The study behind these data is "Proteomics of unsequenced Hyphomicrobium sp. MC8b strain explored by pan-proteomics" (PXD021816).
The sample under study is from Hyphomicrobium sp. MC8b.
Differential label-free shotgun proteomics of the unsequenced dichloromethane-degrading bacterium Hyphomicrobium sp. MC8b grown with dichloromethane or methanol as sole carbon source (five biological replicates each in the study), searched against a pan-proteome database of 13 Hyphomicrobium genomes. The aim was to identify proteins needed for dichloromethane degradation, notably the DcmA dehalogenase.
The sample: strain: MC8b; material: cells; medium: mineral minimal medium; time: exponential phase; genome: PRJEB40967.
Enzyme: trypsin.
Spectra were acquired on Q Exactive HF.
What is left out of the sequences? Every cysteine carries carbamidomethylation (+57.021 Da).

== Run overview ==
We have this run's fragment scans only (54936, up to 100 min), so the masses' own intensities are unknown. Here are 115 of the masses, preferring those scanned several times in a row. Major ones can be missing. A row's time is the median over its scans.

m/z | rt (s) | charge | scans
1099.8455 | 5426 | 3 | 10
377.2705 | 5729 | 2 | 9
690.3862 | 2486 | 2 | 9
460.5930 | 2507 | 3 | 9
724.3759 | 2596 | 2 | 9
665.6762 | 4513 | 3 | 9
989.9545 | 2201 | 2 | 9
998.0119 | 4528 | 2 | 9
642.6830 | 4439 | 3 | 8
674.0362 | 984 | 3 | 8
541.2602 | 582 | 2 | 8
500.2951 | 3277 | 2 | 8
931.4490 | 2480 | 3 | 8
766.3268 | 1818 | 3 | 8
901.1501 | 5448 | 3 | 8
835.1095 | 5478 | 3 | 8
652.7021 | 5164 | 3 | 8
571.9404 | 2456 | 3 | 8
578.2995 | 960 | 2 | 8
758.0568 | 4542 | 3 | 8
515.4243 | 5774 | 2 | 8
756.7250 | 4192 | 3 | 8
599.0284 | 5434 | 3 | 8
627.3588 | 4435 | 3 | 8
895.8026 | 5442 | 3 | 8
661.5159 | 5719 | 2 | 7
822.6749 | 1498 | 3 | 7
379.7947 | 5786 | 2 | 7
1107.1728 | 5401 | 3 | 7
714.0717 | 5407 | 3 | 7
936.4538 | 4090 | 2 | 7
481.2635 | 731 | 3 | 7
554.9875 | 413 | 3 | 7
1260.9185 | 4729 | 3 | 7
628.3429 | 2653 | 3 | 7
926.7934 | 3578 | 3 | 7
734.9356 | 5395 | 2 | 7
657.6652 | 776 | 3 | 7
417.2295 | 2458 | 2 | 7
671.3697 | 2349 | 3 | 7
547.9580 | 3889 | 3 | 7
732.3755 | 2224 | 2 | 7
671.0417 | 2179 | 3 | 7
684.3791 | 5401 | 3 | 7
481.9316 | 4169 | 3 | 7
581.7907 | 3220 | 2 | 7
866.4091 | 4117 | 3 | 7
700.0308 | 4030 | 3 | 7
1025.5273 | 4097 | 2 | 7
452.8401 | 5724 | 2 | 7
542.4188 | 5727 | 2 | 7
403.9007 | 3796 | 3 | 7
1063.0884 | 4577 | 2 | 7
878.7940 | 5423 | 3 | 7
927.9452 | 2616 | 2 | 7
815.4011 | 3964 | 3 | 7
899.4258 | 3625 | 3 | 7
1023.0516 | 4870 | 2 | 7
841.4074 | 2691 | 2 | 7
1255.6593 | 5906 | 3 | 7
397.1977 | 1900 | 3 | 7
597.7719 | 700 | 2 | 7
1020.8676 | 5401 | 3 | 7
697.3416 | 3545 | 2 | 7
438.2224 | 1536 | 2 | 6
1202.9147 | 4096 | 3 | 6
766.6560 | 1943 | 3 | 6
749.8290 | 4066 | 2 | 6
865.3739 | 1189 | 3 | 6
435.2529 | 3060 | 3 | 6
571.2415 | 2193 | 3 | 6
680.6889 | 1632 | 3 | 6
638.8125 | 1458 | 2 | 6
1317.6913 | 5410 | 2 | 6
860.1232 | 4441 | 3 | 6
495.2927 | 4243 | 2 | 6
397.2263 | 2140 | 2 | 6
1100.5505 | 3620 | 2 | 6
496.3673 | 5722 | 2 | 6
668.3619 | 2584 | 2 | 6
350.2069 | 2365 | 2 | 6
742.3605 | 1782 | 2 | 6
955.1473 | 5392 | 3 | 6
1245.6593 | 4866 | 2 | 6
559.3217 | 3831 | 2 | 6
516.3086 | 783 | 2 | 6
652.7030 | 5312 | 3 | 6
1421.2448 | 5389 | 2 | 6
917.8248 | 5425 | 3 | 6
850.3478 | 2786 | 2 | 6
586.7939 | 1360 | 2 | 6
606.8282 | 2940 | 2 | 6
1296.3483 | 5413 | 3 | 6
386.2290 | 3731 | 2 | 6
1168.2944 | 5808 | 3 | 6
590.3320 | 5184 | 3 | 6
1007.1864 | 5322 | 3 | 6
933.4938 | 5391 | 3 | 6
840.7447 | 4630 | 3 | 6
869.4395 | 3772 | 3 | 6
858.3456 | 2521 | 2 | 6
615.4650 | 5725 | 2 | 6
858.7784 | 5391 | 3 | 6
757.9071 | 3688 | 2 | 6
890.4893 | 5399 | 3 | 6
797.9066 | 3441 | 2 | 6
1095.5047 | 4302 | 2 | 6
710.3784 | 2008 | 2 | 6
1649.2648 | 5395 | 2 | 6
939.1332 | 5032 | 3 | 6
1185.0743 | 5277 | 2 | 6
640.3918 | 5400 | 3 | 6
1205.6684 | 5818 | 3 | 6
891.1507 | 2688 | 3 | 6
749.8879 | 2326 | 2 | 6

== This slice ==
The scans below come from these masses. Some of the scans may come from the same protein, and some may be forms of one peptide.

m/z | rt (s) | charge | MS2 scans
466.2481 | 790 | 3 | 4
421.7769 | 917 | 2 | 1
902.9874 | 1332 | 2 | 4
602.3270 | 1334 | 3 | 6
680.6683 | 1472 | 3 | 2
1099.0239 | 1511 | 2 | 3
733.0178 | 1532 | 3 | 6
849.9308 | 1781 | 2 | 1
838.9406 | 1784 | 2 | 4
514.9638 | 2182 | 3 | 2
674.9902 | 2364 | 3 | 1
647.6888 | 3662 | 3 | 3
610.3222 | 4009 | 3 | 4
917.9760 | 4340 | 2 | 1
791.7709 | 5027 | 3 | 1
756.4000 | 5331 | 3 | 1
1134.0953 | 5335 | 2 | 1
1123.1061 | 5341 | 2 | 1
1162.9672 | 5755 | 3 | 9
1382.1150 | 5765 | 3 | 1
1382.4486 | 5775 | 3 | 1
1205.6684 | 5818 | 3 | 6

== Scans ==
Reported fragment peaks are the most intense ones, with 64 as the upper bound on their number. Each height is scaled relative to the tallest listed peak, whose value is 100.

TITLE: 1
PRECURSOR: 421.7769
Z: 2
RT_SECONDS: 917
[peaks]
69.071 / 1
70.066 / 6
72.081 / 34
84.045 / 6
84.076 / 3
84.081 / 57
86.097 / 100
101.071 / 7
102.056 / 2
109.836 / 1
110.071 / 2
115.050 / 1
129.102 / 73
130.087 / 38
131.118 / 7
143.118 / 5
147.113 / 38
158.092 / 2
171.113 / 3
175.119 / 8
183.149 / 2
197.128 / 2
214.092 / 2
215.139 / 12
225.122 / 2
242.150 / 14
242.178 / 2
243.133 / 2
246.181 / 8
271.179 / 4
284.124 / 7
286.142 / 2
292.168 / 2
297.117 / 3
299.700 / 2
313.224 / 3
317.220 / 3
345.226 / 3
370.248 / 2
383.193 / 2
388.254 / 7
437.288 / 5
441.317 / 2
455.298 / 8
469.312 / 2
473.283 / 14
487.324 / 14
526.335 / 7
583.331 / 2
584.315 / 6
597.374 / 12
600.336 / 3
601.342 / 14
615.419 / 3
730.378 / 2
Interpreted peaks: Imm-V 72.081, Imm-K-NH3 84.081, Imm-L/I 86.097, b2+ 115.050, y1-H2O+ 129.102, y1-NH3+ 130.087, internal-GL-CO 143.118, y1+ 147.113, internal-GL 171.113, internal-VAA 242.150, y2+ 246.181, y6-NH3++ 299.700, y3+ 317.220, y4-H2O+ 370.248, y4+ 388.254, b5-H2O+ 437.288, b5+ 455.298, y5+ 487.324, b6+ 526.335, b7+ 597.374, y6+ 615.419
Candidate: GGLKVAAVK (prob. 99%)
Protein: Chaperonin GroEL (groEL, A0A1I7MYD5, Hyphomicrobium facile)

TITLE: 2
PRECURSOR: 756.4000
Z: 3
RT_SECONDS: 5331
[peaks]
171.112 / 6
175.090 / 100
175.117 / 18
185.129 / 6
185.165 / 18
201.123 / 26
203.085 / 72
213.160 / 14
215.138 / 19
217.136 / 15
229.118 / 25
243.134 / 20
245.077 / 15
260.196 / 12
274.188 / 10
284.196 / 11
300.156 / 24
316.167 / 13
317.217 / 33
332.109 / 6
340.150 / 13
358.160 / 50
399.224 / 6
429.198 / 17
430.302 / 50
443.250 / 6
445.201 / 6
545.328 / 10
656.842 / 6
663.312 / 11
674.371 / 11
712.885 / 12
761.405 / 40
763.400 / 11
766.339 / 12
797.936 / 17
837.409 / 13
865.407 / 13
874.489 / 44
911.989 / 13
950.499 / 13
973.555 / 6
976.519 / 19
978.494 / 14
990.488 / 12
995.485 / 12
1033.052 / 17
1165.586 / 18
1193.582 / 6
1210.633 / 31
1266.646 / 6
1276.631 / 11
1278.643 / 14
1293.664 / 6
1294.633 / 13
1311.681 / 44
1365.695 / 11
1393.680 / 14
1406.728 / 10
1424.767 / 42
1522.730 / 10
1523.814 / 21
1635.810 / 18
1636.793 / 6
Interpreted peaks: -
Candidate: none found

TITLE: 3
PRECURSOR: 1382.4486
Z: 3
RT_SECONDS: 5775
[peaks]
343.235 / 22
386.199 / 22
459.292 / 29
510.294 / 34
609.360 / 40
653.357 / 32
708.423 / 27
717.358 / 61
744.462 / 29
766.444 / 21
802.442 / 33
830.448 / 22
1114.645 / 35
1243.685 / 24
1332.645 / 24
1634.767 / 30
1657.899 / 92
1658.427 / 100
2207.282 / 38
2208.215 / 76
Interpreted peaks: y4+ 459.292, internal-PVLEA 510.294, internal-PVLEAV 609.360, b7-CH4SO+ 653.357, b7+ 717.358, y7+ 744.462, b8-CH4SO+ 766.444, b8+ 830.448, y11+ 1114.645, y12+ 1243.685
Candidate: LSGLQAM[Oxidation]LPVLEAVVQSGKPLLIIAEDVEGEALATLVVNK isolated at M+1 (prob. 50%); alternatively LSGLQAM[Oxidation]LPVLEAVVQ[Deamidated]SGKPLLIIAEDVEGEALATLVVNK (prob. 10%)
Deamidation and a 13C precursor both add about 1 Da.
Protein: Chaperonin GroEL (groEL, A0A1I7MYD5, Hyphomicrobium facile), if the peptide is right

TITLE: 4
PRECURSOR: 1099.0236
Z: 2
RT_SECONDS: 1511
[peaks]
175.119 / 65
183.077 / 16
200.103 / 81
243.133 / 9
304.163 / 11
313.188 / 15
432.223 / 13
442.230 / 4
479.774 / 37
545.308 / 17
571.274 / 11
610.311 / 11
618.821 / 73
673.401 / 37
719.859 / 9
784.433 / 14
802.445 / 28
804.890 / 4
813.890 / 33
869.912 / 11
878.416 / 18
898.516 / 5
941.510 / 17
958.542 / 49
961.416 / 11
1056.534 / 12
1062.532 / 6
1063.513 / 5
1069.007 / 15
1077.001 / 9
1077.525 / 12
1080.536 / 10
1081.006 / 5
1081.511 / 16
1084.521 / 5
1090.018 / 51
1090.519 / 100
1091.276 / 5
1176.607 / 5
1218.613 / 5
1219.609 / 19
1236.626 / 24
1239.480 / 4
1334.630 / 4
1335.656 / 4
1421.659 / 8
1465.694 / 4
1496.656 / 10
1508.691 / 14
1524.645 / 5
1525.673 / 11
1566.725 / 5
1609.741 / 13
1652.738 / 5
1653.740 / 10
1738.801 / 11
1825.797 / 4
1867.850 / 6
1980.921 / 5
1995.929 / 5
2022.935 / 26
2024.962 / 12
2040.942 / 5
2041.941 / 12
Interpreted peaks: y1+ 175.119, b2-NH3+ 183.077, b2+ 200.103, internal-IE 243.133, y2+ 304.163, b3+ 313.188, y3+ 432.223, b4+ 442.230, y4+ 545.308, b5+ 571.274, y9-NH3++ 610.311, y9++ 618.821, y5+ 673.401, y11++ 719.859, y6-H2O+ 784.433, y6+ 802.445, y13-H2O++ 804.890, y13++ 813.890, y14-NH3++ 869.912, y14++ 878.416, y7-NH3+ 941.510, y7+ 958.542, b9+ 961.416, y8-NH3+ 1056.534, y17++ 1063.513, p-H2O++ 1090.018, p-NH3++ 1090.519, y9-H2O+ 1218.613, y9-NH3+ 1219.609, y9+ 1236.626, y10-NH3+ 1334.630, y11-NH3+ 1421.659, a13+ 1496.656, y12-NH3+ 1508.691, b13+ 1524.645, y13-NH3+ 1609.741, b14+ 1652.738, y14-NH3+ 1738.801, y15-NH3+ 1867.850, y16-NH3+ 1980.921, b17+ 2022.935
Candidate: AQIEETSSDYDREKLQER (prob. 99%)
Protein: Chaperonin GroEL (groEL, A0A1I7MYD5, Hyphomicrobium facile)

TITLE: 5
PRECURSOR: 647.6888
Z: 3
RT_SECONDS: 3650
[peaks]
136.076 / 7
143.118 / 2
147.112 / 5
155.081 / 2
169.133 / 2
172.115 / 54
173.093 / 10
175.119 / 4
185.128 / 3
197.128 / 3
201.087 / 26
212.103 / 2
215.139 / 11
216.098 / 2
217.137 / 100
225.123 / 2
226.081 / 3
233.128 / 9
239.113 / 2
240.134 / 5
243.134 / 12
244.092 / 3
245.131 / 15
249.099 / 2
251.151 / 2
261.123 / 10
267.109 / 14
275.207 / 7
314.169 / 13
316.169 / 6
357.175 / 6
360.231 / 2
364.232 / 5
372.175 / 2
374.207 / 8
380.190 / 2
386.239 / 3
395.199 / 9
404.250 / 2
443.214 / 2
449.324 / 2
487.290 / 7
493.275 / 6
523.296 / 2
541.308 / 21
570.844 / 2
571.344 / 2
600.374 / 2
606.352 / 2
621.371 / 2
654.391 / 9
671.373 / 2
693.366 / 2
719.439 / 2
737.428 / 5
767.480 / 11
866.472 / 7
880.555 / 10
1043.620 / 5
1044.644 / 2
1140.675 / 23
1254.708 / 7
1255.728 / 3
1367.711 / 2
Interpreted peaks: Imm-Y 136.076, y1+ 147.112, internal-AE-CO 173.093, internal-IA 185.128, internal-AE 201.087, internal-NP 212.103, internal-EL-CO 215.139, internal-EN-CO 216.098, a2+ 217.137, internal-EL-H2O 225.123, internal-EN-H2O 226.081, internal-PY-CO 233.128, internal-HE-CO 239.113, internal-EL 243.134, internal-EN 244.092, b2+ 245.131, internal-HE-H2O 249.099, internal-IH 251.151, internal-PY 261.123, internal-HE 267.109, y2+ 275.207, internal-IAE 314.169, b3+ 316.169, internal-LEN 357.175, internal-LIH 364.232, internal-ELE 372.175, internal-PYI 374.207, internal-IHE 380.190, y3-H2O+ 386.239, y3+ 404.250, internal-AELE 443.214, internal-PYIL 487.290, internal-LIHE 493.275, y4-H2O+ 523.296, y4+ 541.308, y9++ 570.844, y9++ M+1 571.344, internal-PYILI 600.374, y5+ 654.391, internal-PYILIH 737.428, y6+ 767.480, y7+ 880.555, y8+ 1043.620, y9+ 1140.675, y10+ 1254.708
Candidate: MIAELENPYILIHEKK (prob. 99%)
Protein: Chaperonin GroEL (groEL, A0A1I7MYD5, Hyphomicrobium facile)

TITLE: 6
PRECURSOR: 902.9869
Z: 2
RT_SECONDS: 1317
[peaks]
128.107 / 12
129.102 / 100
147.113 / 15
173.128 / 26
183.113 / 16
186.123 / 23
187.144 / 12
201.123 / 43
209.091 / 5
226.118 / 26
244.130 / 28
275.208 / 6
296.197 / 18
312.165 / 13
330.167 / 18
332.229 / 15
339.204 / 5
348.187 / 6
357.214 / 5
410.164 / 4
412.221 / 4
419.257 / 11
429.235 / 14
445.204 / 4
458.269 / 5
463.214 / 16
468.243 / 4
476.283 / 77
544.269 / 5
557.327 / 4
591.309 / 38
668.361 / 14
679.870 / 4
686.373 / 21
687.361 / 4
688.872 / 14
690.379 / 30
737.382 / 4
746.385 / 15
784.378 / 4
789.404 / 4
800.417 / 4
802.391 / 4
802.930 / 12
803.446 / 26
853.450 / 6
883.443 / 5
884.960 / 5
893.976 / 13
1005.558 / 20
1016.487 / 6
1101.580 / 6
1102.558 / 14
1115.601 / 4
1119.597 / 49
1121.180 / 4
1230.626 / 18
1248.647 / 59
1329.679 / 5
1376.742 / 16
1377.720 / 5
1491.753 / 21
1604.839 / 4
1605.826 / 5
Interpreted peaks: y1-H2O+ 129.102, y1+ 147.113, a2+ 173.128, b2-H2O+ 183.113, internal-GK 186.123, b2+ 201.123, internal-DK 244.130, y2+ 275.208, b3-H2O+ 296.197, internal-TID 330.167, y3+ 332.229, internal-IDK 357.214, y4+ 419.257, b4+ 429.235, y5-H2O+ 458.269, y5+ 476.283, b5+ 557.327, y6+ 591.309, b6-H2O+ 668.361, y13-H2O++ 679.870, b6+ 686.373, y13++ 688.872, y7+ 690.379, b14++ 737.382, y14++ 746.385, b7+ 800.417, y15++ 802.930, y16++ 853.450, b8-H2O+ 883.443, p-H2O++ 893.976, y10+ 1005.558, y11-H2O+ 1101.580, b10+ 1115.601, y11+ 1119.597, y12-H2O+ 1230.626, y12+ 1248.647, b12+ 1329.679, y13+ 1376.742, y14+ 1491.753, y15+ 1604.839
Candidate: VTIDKENTTIVDGSGKK (prob. 99%)
Protein: Chaperonin GroEL (groEL, A0A1I7MYD5, Hyphomicrobium facile)

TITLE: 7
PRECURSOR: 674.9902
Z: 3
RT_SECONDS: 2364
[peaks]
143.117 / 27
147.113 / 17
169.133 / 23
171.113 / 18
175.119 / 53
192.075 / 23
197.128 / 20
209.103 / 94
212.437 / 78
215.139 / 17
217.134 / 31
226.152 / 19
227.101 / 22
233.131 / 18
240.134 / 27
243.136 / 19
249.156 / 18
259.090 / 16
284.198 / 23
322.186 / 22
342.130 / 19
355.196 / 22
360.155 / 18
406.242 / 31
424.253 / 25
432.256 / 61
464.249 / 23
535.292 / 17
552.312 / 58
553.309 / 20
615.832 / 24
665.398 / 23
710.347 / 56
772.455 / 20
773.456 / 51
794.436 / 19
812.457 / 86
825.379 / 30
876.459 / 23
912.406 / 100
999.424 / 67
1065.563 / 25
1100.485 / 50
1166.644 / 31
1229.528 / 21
Interpreted peaks: y1+ 147.113, a2+ 197.128, b4-H2O+ 406.242, b4+ 424.253, y3+ 432.256, b5-NH3+ 535.292, b5+ 552.312, b6+ 665.398, y5+ 710.347, b7+ 794.436, y6+ 825.379, y7+ 912.406, y9+ 1100.485, y10+ 1229.528
Candidate: [Gln->pyro-Glu]-QIKAQIEETSSDYDREK (prob. 99%)
Protein: Chaperonin GroEL (groEL, A0A1I7MYD5, Hyphomicrobium facile)

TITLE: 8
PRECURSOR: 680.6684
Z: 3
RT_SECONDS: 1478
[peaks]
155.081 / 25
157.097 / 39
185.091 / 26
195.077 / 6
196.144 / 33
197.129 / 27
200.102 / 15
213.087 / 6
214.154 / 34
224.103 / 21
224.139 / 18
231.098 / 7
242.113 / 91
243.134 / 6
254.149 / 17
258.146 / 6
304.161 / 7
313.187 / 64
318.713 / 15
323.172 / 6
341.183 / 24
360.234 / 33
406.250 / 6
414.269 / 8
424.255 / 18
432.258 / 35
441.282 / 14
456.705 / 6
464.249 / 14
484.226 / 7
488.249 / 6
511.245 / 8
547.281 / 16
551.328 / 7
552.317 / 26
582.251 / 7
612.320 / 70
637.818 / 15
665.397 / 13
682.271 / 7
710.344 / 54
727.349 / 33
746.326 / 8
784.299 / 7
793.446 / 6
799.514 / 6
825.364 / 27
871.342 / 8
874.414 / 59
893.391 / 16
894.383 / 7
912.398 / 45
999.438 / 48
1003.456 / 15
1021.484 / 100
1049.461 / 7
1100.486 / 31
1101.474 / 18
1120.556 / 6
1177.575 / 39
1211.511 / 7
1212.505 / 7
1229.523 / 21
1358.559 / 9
Compared with scan 7, this peptide measures about 17.03 Da heavier. Shared peaks include that scan's y3+, y5+, y6+, y7+, y9+ and y10+. Shifted by that mass: that scan's b4+ to 441.282.
Interpreted peaks: a2+ 214.154, b2-H2O+ 224.139, y2-H2O+ 258.146, internal-AQI 313.187, b4-NH3+ 424.255, y3+ 432.258, b4+ 441.282, y7++ 456.705, y4+ 547.281, b5-H2O+ 551.328, b5-NH3+ 552.317, b6-NH3+ 665.397, y5+ 710.344, b7-H2O+ 793.446, y6+ 825.364, b15-NH3++ 874.414, y7-H2O+ 894.383, y7+ 912.398, y8+ 999.438, y9+ 1100.486, y10-H2O+ 1211.511, y10-NH3+ 1212.505, y10+ 1229.523, y11+ 1358.559
Candidate: QIKAQIEETSSDYDREK (prob. 99%)
Protein: Chaperonin GroEL (groEL, A0A1I7MYD5, Hyphomicrobium facile)
Probably co-isolated: SPGVFFDHDRGK/2 at m/z 681.33, with b2+ 185.091, b3+ 242.113, b4+ 341.183, y3+ 360.234, b5+ 488.249, y5+ 612.320, y6+ 727.349, y8+ 1021.484, y9+ 1120.556, y10+ 1177.575

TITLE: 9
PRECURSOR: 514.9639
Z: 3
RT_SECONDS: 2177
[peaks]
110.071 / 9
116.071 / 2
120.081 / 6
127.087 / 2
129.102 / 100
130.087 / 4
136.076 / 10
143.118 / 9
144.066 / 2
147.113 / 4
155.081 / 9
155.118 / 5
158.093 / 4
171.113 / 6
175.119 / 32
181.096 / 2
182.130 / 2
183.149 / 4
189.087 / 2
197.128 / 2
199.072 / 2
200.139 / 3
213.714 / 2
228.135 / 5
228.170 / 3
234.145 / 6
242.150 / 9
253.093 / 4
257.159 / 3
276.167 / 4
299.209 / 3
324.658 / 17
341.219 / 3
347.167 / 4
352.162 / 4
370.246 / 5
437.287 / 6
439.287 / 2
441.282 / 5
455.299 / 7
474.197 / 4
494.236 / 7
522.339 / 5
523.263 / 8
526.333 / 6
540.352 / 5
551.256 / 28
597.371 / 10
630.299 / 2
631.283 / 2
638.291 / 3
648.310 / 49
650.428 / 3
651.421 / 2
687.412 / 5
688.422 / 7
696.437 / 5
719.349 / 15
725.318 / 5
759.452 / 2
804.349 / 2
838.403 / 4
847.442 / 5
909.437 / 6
Compared with scan 1, this peptide measures about 700.33 Da heavier. Shared peaks include scan 1's b5+, b6+ and b7+. Moved by the same mass: that scan's y1+ to 847.442 (y8+ here).
Interpreted peaks: Imm-F 120.081, internal-PG-CO 127.087, internal-GL-CO 143.118, internal-PG 155.081, y1-NH3+ 158.093, internal-GL 171.113, y1+ 175.119, a3+ 200.139, b3+ 228.135, internal-KV 228.170, internal-VAA 242.150, internal-GLK 299.209, y6++ 324.658, internal-VAAV 341.219, y3+ 347.167, internal-KVAA 370.246, b5-H2O+ 437.287, b10-H2O++ 439.287, b5+ 455.299, internal-PGFGD 474.197, y4+ 494.236, b6+ 526.333, y5+ 551.256, b7+ 597.371, y6-H2O+ 630.299, y6-NH3+ 631.283, y6+ 648.310, b8+ 696.437, y7+ 719.349, y8+ 847.442
Candidate: GGLKVAAVKAPGFGDR (prob. 99%)
Protein: Chaperonin GroEL (groEL, A0A1I7MYD5, Hyphomicrobium facile)

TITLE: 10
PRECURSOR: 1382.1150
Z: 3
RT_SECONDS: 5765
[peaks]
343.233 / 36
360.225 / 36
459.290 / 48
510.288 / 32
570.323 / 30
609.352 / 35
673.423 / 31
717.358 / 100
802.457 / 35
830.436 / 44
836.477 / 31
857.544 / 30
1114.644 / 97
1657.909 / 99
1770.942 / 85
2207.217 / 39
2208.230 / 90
Interpreted peaks: y3+ 360.225, y4+ 459.290, internal-PVLEA 510.288, b6+ 570.323, y6+ 673.423, b7+ 717.358, b8+ 830.436, y8+ 857.544, y11+ 1114.644, y17+ 1770.942
Candidate: LSGLQAM[Oxidation]LPVLEAVVQSGKPLLIIAEDVEGEALATLVVNK (prob. 90%)
Protein: Chaperonin GroEL (groEL, A0A1I7MYD5, Hyphomicrobium facile)

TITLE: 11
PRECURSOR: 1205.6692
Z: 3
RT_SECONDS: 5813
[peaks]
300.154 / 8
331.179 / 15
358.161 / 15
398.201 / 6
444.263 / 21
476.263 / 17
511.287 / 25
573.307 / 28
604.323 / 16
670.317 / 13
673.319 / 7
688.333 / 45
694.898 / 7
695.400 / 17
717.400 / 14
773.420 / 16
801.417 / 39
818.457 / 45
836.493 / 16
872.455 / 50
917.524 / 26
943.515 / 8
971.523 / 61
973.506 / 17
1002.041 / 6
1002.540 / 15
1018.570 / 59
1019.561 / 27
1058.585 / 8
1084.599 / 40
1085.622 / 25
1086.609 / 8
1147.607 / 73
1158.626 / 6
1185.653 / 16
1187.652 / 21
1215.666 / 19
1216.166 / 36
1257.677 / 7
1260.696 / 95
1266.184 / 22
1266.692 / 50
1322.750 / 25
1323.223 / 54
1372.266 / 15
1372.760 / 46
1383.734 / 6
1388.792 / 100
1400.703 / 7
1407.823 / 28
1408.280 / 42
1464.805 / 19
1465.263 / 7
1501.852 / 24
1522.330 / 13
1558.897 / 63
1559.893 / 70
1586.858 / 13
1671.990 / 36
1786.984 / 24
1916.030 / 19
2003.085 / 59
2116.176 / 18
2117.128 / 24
Interpreted peaks: b3+ 331.179, b4+ 444.263, b5+ 573.307, b6-H2O+ 670.317, b6+ 688.333, a7+ 773.420, b7+ 801.417, b8+ 872.455, b9+ 971.523, b10+ 1084.599, b11+ 1185.653
Candidate: KAMLEDIAVLTGGTVISEDLGIKLETVTLQQLGR isolated at M+3 (prob. 55%); alternatively KAMLEDIAVLTGGTVISEDLGIKLETVTLQ[Deamidated]QLGR isolated at M+2 (prob. 15%); alternatively KAMLEDIAVLTGGTVISEDLGIKLETVTLQQ[Deamidated]LGR isolated at M+2 (prob. 15%)
Deamidation and a 13C precursor both add about 1 Da.
Protein: Chaperonin GroEL (groEL, A0A1I7MYD5, Hyphomicrobium facile)

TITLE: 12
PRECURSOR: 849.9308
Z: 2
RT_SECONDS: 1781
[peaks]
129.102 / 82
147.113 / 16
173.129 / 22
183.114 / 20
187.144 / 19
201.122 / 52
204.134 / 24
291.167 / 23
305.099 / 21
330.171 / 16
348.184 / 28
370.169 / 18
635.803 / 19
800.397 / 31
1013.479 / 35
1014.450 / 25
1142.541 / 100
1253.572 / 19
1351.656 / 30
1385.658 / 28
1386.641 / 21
Relative to scan 6, the neutral mass is about 106.11 Da lighter. Recurring here: that scan's b2+ and y1+. Shifted by that mass, divided by the ion's charge: that scan's y11+ to 1013.479 (y10+ here), y12+ to 1142.541 (y11+ here), y14+ to 1385.658 (y13+ here), y16++ to 800.397 (y15++ here).
Interpreted peaks: y1-H2O+ 129.102, y1+ 147.113, a2+ 173.129, b2-H2O+ 183.114, b2+ 201.122, y2+ 204.134, y3+ 291.167, y4-H2O+ 330.171, y4+ 348.184, y15++ 800.397, y10+ 1013.479, y11+ 1142.541, b12+ 1351.656, y13+ 1385.658
Candidate: VTIDKENTTIVDGSGK with a sodium ion in place of a proton (+21.982 Da); the site is not settled (prob. 90%)
Protein: Chaperonin GroEL (groEL, A0A1I7MYD5, Hyphomicrobium facile)

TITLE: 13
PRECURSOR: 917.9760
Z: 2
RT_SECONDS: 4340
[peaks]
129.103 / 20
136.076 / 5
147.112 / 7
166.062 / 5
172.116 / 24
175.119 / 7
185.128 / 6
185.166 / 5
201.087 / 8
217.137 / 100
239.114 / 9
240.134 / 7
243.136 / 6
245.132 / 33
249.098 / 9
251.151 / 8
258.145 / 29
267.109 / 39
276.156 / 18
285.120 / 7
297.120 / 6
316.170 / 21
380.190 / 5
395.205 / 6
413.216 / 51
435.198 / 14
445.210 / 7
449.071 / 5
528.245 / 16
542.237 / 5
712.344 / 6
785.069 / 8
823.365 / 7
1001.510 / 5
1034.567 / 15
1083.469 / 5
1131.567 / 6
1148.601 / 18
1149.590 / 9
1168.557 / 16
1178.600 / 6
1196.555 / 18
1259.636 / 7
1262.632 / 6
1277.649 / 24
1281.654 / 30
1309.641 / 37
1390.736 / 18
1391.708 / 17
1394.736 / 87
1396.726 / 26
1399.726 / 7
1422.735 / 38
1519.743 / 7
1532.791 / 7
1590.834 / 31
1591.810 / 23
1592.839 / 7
Relative to scan 5, the neutral mass is about 106.11 Da lighter. Recurring here: that scan's b2+, b3+ and y1+.
Interpreted peaks: y1-H2O+ 129.103, Imm-Y 136.076, y1+ 147.112, internal-IA 185.128, internal-AE 201.087, a2+ 217.137, internal-HE-CO 239.114, internal-EL 243.136, b2+ 245.132, internal-HE-H2O 249.098, internal-IH 251.151, y2-H2O+ 258.145, internal-HE 267.109, y2+ 276.156, b3+ 316.170, internal-IHE 380.190, y3-H2O+ 395.205, y3+ 413.216, b4+ 445.210, b7+ 823.365, b9+ 1083.469, b10+ 1196.555, y10-H2O+ 1259.636, y10+ 1277.649, a11+ 1281.654, b11+ 1309.641, y11+ 1390.736, a12+ 1394.736, b12+ 1422.735, y13+ 1590.834
Candidate: MIAELENPYILIHEK with a sodium ion in place of a proton (+21.982 Da) (unlocalised) (prob. 90%)
Protein: Chaperonin GroEL (groEL, A0A1I7MYD5, Hyphomicrobium facile)

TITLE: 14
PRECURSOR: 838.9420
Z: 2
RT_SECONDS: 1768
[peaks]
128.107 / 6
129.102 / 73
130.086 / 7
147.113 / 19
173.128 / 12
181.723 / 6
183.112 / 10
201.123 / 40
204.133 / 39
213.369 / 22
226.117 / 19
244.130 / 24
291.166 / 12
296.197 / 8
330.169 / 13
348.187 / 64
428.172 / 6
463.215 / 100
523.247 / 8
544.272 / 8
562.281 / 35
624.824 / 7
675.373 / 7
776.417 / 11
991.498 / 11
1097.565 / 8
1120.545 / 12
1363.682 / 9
Relative to scan 12, this peptide measures about 21.98 Da lighter. Shared peaks include that scan's b2+, y1+, y2+, y3+ and y4+. Moved by the same mass: that scan's y10+ to 991.498, y11+ to 1120.545, y13+ to 1363.682.
Interpreted peaks: y1-H2O+ 129.102, y1-NH3+ 130.086, y1+ 147.113, a2+ 173.128, b2-H2O+ 183.112, b2+ 201.123, y2+ 204.133, internal-DK 244.130, y3+ 291.166, b3-H2O+ 296.197, y4+ 348.187, y5+ 463.215, y6-H2O+ 544.272, y6+ 562.281, y12++ 624.824, y7+ 675.373, y8+ 776.417, y10+ 991.498, y11+ 1120.545, y13+ 1363.682
Candidate: VTIDKENTTIVDGSGK (prob. 99%)
Protein: Chaperonin GroEL (groEL, A0A1I7MYD5, Hyphomicrobium facile)

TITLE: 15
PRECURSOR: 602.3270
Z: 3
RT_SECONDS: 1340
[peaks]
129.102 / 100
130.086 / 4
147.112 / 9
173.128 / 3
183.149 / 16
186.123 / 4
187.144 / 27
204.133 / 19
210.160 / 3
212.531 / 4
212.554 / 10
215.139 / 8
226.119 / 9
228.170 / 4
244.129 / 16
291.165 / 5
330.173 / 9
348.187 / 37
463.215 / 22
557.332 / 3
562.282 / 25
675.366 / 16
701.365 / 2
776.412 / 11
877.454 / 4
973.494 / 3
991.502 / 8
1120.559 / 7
Relative to scan 14, the neutral mass is about 128.09 Da heavier. The peaks in common include that scan's y2+, y3+, y4+, y5+, y6+, y7+, y8+ and y10+.
Interpreted peaks: y1-H2O+ 129.102, y1-NH3+ 130.086, y1+ 147.112, y2-H2O+ 186.123, internal-TI-CO 187.144, y2+ 204.133, b2-H2O+ 210.160, internal-TI 215.139, b2+ 228.170, internal-DK 244.129, y3+ 291.165, y4-H2O+ 330.173, y4+ 348.187, y5+ 463.215, b5+ 557.332, y6+ 562.282, y7+ 675.366, y8+ 776.412, y9+ 877.454, y10-H2O+ 973.494, y10+ 991.502
Candidate: KVTIDKENTTIVDGSGK (prob. 99%)
Protein: Chaperonin GroEL (groEL, A0A1I7MYD5, Hyphomicrobium facile)

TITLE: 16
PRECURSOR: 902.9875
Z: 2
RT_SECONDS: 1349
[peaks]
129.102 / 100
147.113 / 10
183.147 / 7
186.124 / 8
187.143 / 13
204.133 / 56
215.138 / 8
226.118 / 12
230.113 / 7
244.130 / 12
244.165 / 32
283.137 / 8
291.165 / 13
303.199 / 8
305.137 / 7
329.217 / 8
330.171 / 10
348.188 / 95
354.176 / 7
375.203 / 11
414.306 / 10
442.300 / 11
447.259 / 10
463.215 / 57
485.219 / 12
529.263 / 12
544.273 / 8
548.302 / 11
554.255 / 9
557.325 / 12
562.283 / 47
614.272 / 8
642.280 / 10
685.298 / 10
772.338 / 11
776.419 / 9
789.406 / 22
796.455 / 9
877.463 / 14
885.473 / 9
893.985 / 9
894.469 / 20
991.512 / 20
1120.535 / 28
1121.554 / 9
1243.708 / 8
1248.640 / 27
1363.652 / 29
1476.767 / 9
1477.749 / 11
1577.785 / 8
The same neutral mass as scan 15, in a different charge state and at about the same time. Recurring here: scan 15's y2+, y3+, y4+, y5+, y6+, y8+, y9+ and y10+.
Interpreted peaks: y1-H2O+ 129.102, y1+ 147.113, y2-H2O+ 186.124, internal-TI-CO 187.143, y2+ 204.133, internal-TI 215.138, internal-DK 244.130, y3+ 291.165, b3+ 329.217, y4-H2O+ 330.171, y4+ 348.188, a4+ 414.306, b4+ 442.300, y5+ 463.215, y6-H2O+ 544.273, b5+ 557.325, y6+ 562.283, y8+ 776.419, y15++ 789.406, b7-H2O+ 796.455, y9+ 877.463, p-H2O++ 893.985, p-NH3++ 894.469, y10+ 991.512, y11+ 1120.535, b11+ 1243.708, y12+ 1248.640, y13+ 1363.652, y14+ 1476.767, y15+ 1577.785
Candidate: KVTIDKENTTIVDGSGK (prob. 99%)
Protein: Chaperonin GroEL (groEL, A0A1I7MYD5, Hyphomicrobium facile)

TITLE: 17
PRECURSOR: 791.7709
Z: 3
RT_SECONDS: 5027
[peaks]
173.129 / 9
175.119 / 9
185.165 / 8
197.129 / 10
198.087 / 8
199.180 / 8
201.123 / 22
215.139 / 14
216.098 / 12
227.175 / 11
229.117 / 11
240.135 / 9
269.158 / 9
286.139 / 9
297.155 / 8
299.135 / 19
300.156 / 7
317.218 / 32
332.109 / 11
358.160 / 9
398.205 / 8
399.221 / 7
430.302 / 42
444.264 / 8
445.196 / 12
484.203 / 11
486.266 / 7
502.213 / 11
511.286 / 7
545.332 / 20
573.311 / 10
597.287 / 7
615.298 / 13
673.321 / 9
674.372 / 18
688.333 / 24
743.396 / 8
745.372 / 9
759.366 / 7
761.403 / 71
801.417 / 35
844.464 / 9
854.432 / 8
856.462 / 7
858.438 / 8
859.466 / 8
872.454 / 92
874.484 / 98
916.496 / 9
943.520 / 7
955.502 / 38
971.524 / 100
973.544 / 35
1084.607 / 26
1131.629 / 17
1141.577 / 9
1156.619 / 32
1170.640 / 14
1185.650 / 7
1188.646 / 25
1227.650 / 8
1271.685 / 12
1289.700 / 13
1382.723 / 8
Interpreted peaks: internal-TV-CO 173.129, internal-LT-H2O 197.129, internal-TGG-H2O 198.087, internal-TV 201.123, internal-LT 215.139, internal-TGG 216.098, internal-DI 229.117, internal-DLG 286.139, internal-DIA 300.156, y3+ 317.218, internal-SED 332.109, internal-LED 358.160, internal-DIAV 399.221, y4+ 430.302, b4+ 444.264, internal-ISED 445.196, b9++ 486.266, y5+ 545.332, b5+ 573.311, y6+ 674.372, b6+ 688.333, y7-H2O+ 743.396, y7+ 761.403, b7+ 801.417, a8+ 844.464, b8+ 872.454, y8+ 874.484, b9+ 971.524, b10+ 1084.607, y11+ 1131.629, y12-H2O+ 1170.640, b11+ 1185.650, y12+ 1188.646, y13-H2O+ 1271.685, y13+ 1289.700, b14-H2O+ 1382.723
Candidate: KAMLEDIAVLTGGTVISEDLGIK (prob. 99%)
Protein: Chaperonin GroEL (groEL, A0A1I7MYD5, Hyphomicrobium facile)

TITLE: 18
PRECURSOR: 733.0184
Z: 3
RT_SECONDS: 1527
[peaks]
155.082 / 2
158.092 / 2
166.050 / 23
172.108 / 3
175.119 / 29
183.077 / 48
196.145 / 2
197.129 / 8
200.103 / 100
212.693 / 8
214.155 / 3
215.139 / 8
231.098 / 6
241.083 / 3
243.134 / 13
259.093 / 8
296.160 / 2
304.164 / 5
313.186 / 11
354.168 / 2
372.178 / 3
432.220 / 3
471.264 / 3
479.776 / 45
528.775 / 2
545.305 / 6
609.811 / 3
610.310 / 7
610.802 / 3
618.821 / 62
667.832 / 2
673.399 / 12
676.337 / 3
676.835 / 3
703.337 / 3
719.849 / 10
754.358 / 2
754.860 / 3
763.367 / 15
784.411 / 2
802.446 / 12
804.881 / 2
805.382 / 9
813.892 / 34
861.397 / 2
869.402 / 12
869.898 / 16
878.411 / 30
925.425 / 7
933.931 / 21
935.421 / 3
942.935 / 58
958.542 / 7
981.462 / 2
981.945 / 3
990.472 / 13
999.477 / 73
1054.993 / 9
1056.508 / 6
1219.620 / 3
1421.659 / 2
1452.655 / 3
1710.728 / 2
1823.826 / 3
The same neutral mass as scan 4, in a different charge state and at about the same time. Recurring here: that scan's y4+, y5+, y6+, y7+, y9++, y11++, y13++ and y14++.
Interpreted peaks: y1-NH3+ 158.092, a2+ 172.108, y1+ 175.119, b2-NH3+ 183.077, b2+ 200.103, internal-IE-CO 215.139, internal-ET 231.098, internal-EE-H2O 241.083, internal-IE 243.134, internal-EE 259.093, b3-NH3+ 296.160, y2+ 304.164, b3+ 313.186, internal-IEE-H2O 354.168, internal-IEE 372.178, y3+ 432.220, y7-NH3++ 471.264, y7++ 479.776, y8-NH3++ 528.775, y4+ 545.305, y9-H2O++ 609.811, y9-NH3++ 610.310, y9++ 618.821, y5+ 673.399, y10++ 676.337, y10++ M+1 676.835, y11++ 719.849, y12-H2O++ 754.358, y12-NH3++ 754.860, y12++ 763.367, y6+ 802.446, y13-H2O++ 804.881, y13-NH3++ 805.382, y13++ 813.892, y14-H2O++ 869.402, y14-NH3++ 869.898, y14++ 878.411, y15-H2O++ 933.931, y15++ 942.935, y7+ 958.542, y16-H2O++ 990.472, y16++ 999.477, y17-NH3++ 1054.993, y9-NH3+ 1219.620, y11-NH3+ 1421.659
Candidate: AQIEETSSDYDREKLQER (prob. 99%)
Protein: Chaperonin GroEL (groEL, A0A1I7MYD5, Hyphomicrobium facile)

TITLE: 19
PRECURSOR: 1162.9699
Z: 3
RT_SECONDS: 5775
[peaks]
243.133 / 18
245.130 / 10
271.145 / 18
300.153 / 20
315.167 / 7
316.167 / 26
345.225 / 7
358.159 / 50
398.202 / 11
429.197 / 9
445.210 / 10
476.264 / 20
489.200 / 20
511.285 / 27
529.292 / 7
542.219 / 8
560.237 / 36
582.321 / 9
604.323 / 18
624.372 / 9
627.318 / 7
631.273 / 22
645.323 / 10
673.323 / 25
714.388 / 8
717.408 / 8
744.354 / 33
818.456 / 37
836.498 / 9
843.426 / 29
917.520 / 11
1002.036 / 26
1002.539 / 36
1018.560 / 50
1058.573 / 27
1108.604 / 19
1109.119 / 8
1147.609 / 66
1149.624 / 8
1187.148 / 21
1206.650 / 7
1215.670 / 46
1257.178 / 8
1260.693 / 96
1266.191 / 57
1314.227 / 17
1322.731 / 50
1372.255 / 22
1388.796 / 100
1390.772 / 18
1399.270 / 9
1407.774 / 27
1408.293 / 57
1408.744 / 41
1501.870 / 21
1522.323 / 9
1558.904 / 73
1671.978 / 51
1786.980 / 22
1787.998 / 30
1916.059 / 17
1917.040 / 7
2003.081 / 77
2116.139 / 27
Interpreted peaks: b3+ 316.167, y3+ 345.225, b4+ 445.210, b5-H2O+ 542.219, b5+ 560.237, a6+ 645.323, b6+ 673.323, b7+ 744.354, b8+ 843.426
Candidate: AMLEDIAVLTGGTVISEDLGIKLETVTLQQ[Deamidated]LGR isolated at M+2 (prob. 20%); alternatively AMLEDIAVLTGGTVISEDLGIKLETVTLQQLGR isolated at M+3 (prob. 20%); alternatively AMLEDIAVLTGGTVISEDLGIKLETVTLQ[Deamidated]QLGR isolated at M+2 (prob. 20%)
Deamidation and a 13C precursor both add about 1 Da.
Protein: Chaperonin GroEL (groEL, A0A1I7MYD5, Hyphomicrobium facile), if the peptide is right

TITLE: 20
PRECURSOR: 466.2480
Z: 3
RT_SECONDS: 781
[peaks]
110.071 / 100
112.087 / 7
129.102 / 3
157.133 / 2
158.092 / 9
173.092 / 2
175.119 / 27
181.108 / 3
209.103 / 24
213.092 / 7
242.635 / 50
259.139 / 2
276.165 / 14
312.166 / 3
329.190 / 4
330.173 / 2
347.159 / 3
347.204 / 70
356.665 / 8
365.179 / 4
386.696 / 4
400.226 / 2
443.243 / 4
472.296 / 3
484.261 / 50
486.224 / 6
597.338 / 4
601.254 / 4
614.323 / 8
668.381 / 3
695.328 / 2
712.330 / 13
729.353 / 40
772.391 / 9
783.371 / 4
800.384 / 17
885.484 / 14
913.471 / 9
Interpreted peaks: Imm-H 110.071, Imm-R-NH3 112.087, y1-NH3+ 158.092, internal-AT 173.092, y1+ 175.119, internal-HA-CO 181.108, internal-HA 209.103, y4++ 242.635, y2-NH3+ 259.139, y2+ 276.165, y3-H2O+ 329.190, y3-NH3+ 330.173, y3+ 347.204, b6-NH3++ 356.665, b6++ 365.179, b3+ 400.226, y4+ 484.261, y5+ 597.338, b5+ 614.323, y6+ 668.381, b6-NH3+ 712.330, b6+ 729.353, a7+ 772.391, b7-NH3+ 783.371, b7+ 800.384, b8+ 913.471
Candidate: KDRVDDALHATR (prob. 99%)
Protein: Chaperonin GroEL (groEL, A0A1I7MYD5, Hyphomicrobium facile)

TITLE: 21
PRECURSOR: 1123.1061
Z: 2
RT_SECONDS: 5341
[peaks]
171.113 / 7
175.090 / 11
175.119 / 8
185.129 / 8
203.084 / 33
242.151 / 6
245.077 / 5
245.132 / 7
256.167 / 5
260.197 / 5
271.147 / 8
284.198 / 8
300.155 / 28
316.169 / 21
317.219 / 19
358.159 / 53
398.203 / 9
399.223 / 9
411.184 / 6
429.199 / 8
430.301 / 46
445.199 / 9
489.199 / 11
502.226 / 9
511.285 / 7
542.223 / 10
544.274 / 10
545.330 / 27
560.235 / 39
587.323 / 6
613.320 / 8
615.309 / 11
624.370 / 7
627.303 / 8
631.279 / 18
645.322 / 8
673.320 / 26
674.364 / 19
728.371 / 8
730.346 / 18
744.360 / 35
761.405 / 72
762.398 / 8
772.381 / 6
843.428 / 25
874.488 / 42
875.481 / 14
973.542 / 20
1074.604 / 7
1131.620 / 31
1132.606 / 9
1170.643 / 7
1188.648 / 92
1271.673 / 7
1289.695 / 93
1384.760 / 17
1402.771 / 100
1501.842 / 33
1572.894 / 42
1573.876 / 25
Relative to scan 17, this peptide measures about 128.09 Da lighter. The peaks in common include scan 17's y4+, y5+, y6+, y7+, y8+, y11+, y12+ and y13+. Shifted by that mass: scan 17's b4+ to 316.169 (b3+ here), b6+ to 560.235 (b5+ here), b7+ to 673.320 (b6+ here), b8+ to 744.360 (b7+ here), b9+ to 843.428 (b8+ here).
Interpreted peaks: internal-AV 171.113, a2+ 175.090, internal-IA 185.129, b2+ 203.084, internal-ED 245.077, internal-ML 245.132, y2+ 260.197, internal-IAV 284.198, internal-DIA 300.155, b3+ 316.169, y3+ 317.219, internal-LED 358.159, internal-DIAV 399.223, internal-EDIA 429.199, y4+ 430.301, internal-MLED 489.199, b5-H2O+ 542.223, y5+ 545.330, b5+ 560.235, b6+ 673.320, y6+ 674.364, b7+ 744.360, y7+ 761.405, b8+ 843.428, y8+ 874.488, y10+ 1074.604, y11+ 1131.620, y12-H2O+ 1170.643, y12+ 1188.648, y13-H2O+ 1271.673, y13+ 1289.695, y14-H2O+ 1384.760, y14+ 1402.771, y15+ 1501.842, y16+ 1572.894
Candidate: AMLEDIAVLTGGTVISEDLGIK (prob. 99%)
Protein: Chaperonin GroEL (groEL, A0A1I7MYD5, Hyphomicrobium facile)

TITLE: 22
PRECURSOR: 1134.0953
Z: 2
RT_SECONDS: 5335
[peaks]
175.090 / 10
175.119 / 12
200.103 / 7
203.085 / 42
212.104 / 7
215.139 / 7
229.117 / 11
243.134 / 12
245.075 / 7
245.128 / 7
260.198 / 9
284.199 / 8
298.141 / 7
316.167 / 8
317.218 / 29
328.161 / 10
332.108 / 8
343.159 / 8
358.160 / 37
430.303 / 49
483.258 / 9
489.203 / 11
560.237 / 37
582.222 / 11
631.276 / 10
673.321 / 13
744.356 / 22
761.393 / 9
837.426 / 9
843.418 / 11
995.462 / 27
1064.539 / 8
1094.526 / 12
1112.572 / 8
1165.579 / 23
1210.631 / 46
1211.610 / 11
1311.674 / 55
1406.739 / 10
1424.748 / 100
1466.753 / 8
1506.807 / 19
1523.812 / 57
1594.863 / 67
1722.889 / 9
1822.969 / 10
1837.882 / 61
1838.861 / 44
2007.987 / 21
Compared with scan 21, this peptide measures about 21.98 Da heavier. Shared peaks include scan 21's b3+, b5+, b6+, b7+, b8+, y2+, y3+ and y4+. Shifted by that mass: that scan's y12+ to 1210.631, y13+ to 1311.674, y14+ to 1424.748, y15+ to 1523.812, y16+ to 1594.863.
Interpreted peaks: a2+ 175.090, b2+ 203.085, internal-LT 215.139, internal-DI 229.117, internal-LE 243.134, internal-ED 245.075, y2+ 260.198, internal-IAV 284.199, b3+ 316.167, y3+ 317.218, internal-LED 358.160, y4+ 430.303, internal-MLED 489.203, b5+ 560.237, b6+ 673.321, b7+ 744.356, b8+ 843.418, y12+ 1210.631, y13+ 1311.674, y14-H2O+ 1406.739, y14+ 1424.748, y15-NH3+ 1506.807, y15+ 1523.812, y16+ 1594.863, y18+ 1822.969, b18+ 1837.882, b20+ 2007.987
Candidate: AMLEDIAVLTGGTVISEDLGIK with a sodium ion in place of a proton (+21.982 Da) (unlocalised) (prob. 90%)
Protein: Chaperonin GroEL (groEL, A0A1I7MYD5, Hyphomicrobium facile)

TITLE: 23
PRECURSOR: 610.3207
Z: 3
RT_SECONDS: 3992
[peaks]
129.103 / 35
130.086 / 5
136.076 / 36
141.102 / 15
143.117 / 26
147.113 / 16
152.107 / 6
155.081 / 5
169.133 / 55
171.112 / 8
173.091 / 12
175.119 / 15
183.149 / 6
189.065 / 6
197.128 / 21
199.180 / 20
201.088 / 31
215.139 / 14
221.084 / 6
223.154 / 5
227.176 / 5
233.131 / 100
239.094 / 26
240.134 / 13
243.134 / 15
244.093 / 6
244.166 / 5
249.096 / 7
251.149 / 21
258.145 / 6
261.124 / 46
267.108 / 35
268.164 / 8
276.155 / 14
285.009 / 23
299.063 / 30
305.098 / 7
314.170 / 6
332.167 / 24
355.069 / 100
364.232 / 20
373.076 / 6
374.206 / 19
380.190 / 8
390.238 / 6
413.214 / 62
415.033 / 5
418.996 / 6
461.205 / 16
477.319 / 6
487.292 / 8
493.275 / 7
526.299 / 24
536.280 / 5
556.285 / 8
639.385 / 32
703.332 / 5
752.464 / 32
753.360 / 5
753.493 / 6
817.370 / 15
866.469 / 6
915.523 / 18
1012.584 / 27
Against scan 13, this peptide measures about 6.00 Da lighter. Shared peaks include that scan's y1+, y2+ and y3+. Moved by the same mass: scan 13's b7+ to 817.370.
Interpreted peaks: y1-H2O+ 129.103, y1-NH3+ 130.086, Imm-Y 136.076, y1+ 147.113, internal-AE-CO 173.091, b2-CH4SO+ 197.128, internal-IL-CO 199.180, internal-AE 201.088, internal-EL-CO 215.139, internal-IH-CO 223.154, internal-IL 227.176, a2+ 233.131, internal-EL 243.134, internal-EN 244.093, internal-HE-H2O 249.096, internal-IH 251.149, y2-H2O+ 258.145, b2+ 261.124, internal-HE 267.108, b3-CH4SO+ 268.164, y2+ 276.155, internal-IAE 314.170, b3+ 332.167, internal-LIH 364.232, internal-PYI 374.206, internal-IHE 380.190, internal-YIL 390.238, y3+ 413.214, b4+ 461.205, internal-ILIH 477.319, internal-PYIL 487.292, internal-LIHE 493.275, y4+ 526.299, b5-H2O+ 556.285, y5+ 639.385, b6+ 703.332, y6+ 752.464, b7+ 817.370, y7+ 915.523, y8+ 1012.584
Candidate: M[Oxidation]IAELENPYILIHEK (prob. 99%)
Protein: Chaperonin GroEL (groEL, A0A1I7MYD5, Hyphomicrobium facile)

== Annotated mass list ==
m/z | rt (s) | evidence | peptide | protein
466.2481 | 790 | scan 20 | KDRVDDALHATR | groEL
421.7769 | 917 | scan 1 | GGLKVAAVK | groEL
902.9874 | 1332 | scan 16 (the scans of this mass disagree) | KVTIDKENTTIVDGSGK | groEL
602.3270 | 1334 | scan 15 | KVTIDKENTTIVDGSGK | groEL
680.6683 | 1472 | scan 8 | QIKAQIEETSSDYDREK | groEL
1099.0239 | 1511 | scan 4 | AQIEETSSDYDREKLQER | groEL
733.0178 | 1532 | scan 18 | AQIEETSSDYDREKLQER | groEL
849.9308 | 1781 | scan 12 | VTIDKENTTIVDGSGK, carrying a sodium ion in place of a proton (+21.982 Da) at an undetermined site | groEL
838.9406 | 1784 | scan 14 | VTIDKENTTIVDGSGK | groEL
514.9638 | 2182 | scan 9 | GGLKVAAVKAPGFGDR | groEL
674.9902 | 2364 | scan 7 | [Gln->pyro-Glu]-QIKAQIEETSSDYDREK | groEL
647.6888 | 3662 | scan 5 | MIAELENPYILIHEKK | groEL
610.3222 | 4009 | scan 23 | M[Oxidation]IAELENPYILIHEK | groEL
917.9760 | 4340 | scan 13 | MIAELENPYILIHEK + a sodium ion in place of a proton (+21.982 Da) (site open) | groEL
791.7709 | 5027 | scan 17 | KAMLEDIAVLTGGTVISEDLGIK | groEL
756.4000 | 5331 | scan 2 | unknown | -
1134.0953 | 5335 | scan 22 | AMLEDIAVLTGGTVISEDLGIK and a sodium ion in place of a proton (+21.982 Da), position not fixed by the fragments | groEL
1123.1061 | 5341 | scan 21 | AMLEDIAVLTGGTVISEDLGIK | groEL
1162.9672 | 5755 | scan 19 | AMLEDIAVLTGGTVISEDLGIKLETVTLQQ[Deamidated]LGR isolated at M+2 (only a guess) | groEL, if the peptide is right
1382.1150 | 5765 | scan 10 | LSGLQAM[Oxidation]LPVLEAVVQSGKPLLIIAEDVEGEALATLVVNK | groEL
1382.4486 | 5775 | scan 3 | LSGLQAM[Oxidation]LPVLEAVVQSGKPLLIIAEDVEGEALATLVVNK isolated at M+1 (uncertain) | groEL, if the peptide is right
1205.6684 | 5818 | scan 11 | KAMLEDIAVLTGGTVISEDLGIKLETVTLQQLGR isolated at M+3 (uncertain) | groEL

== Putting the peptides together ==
- Scans 1, 4, 5, 6, 7, 8, 9, 10, 11, 12, 13, 14, 15, 16, 17, 18, 20, 21, 22 and 23: 14 peptides of Chaperonin GroEL (groEL, A0A1I7MYD5, Hyphomicrobium facile). These scans cover residues 210-265, 268-283, 285-318, 321-338, 347-367 and 392-403 of its 548 residues. Scans 3 and 19 may belong here too.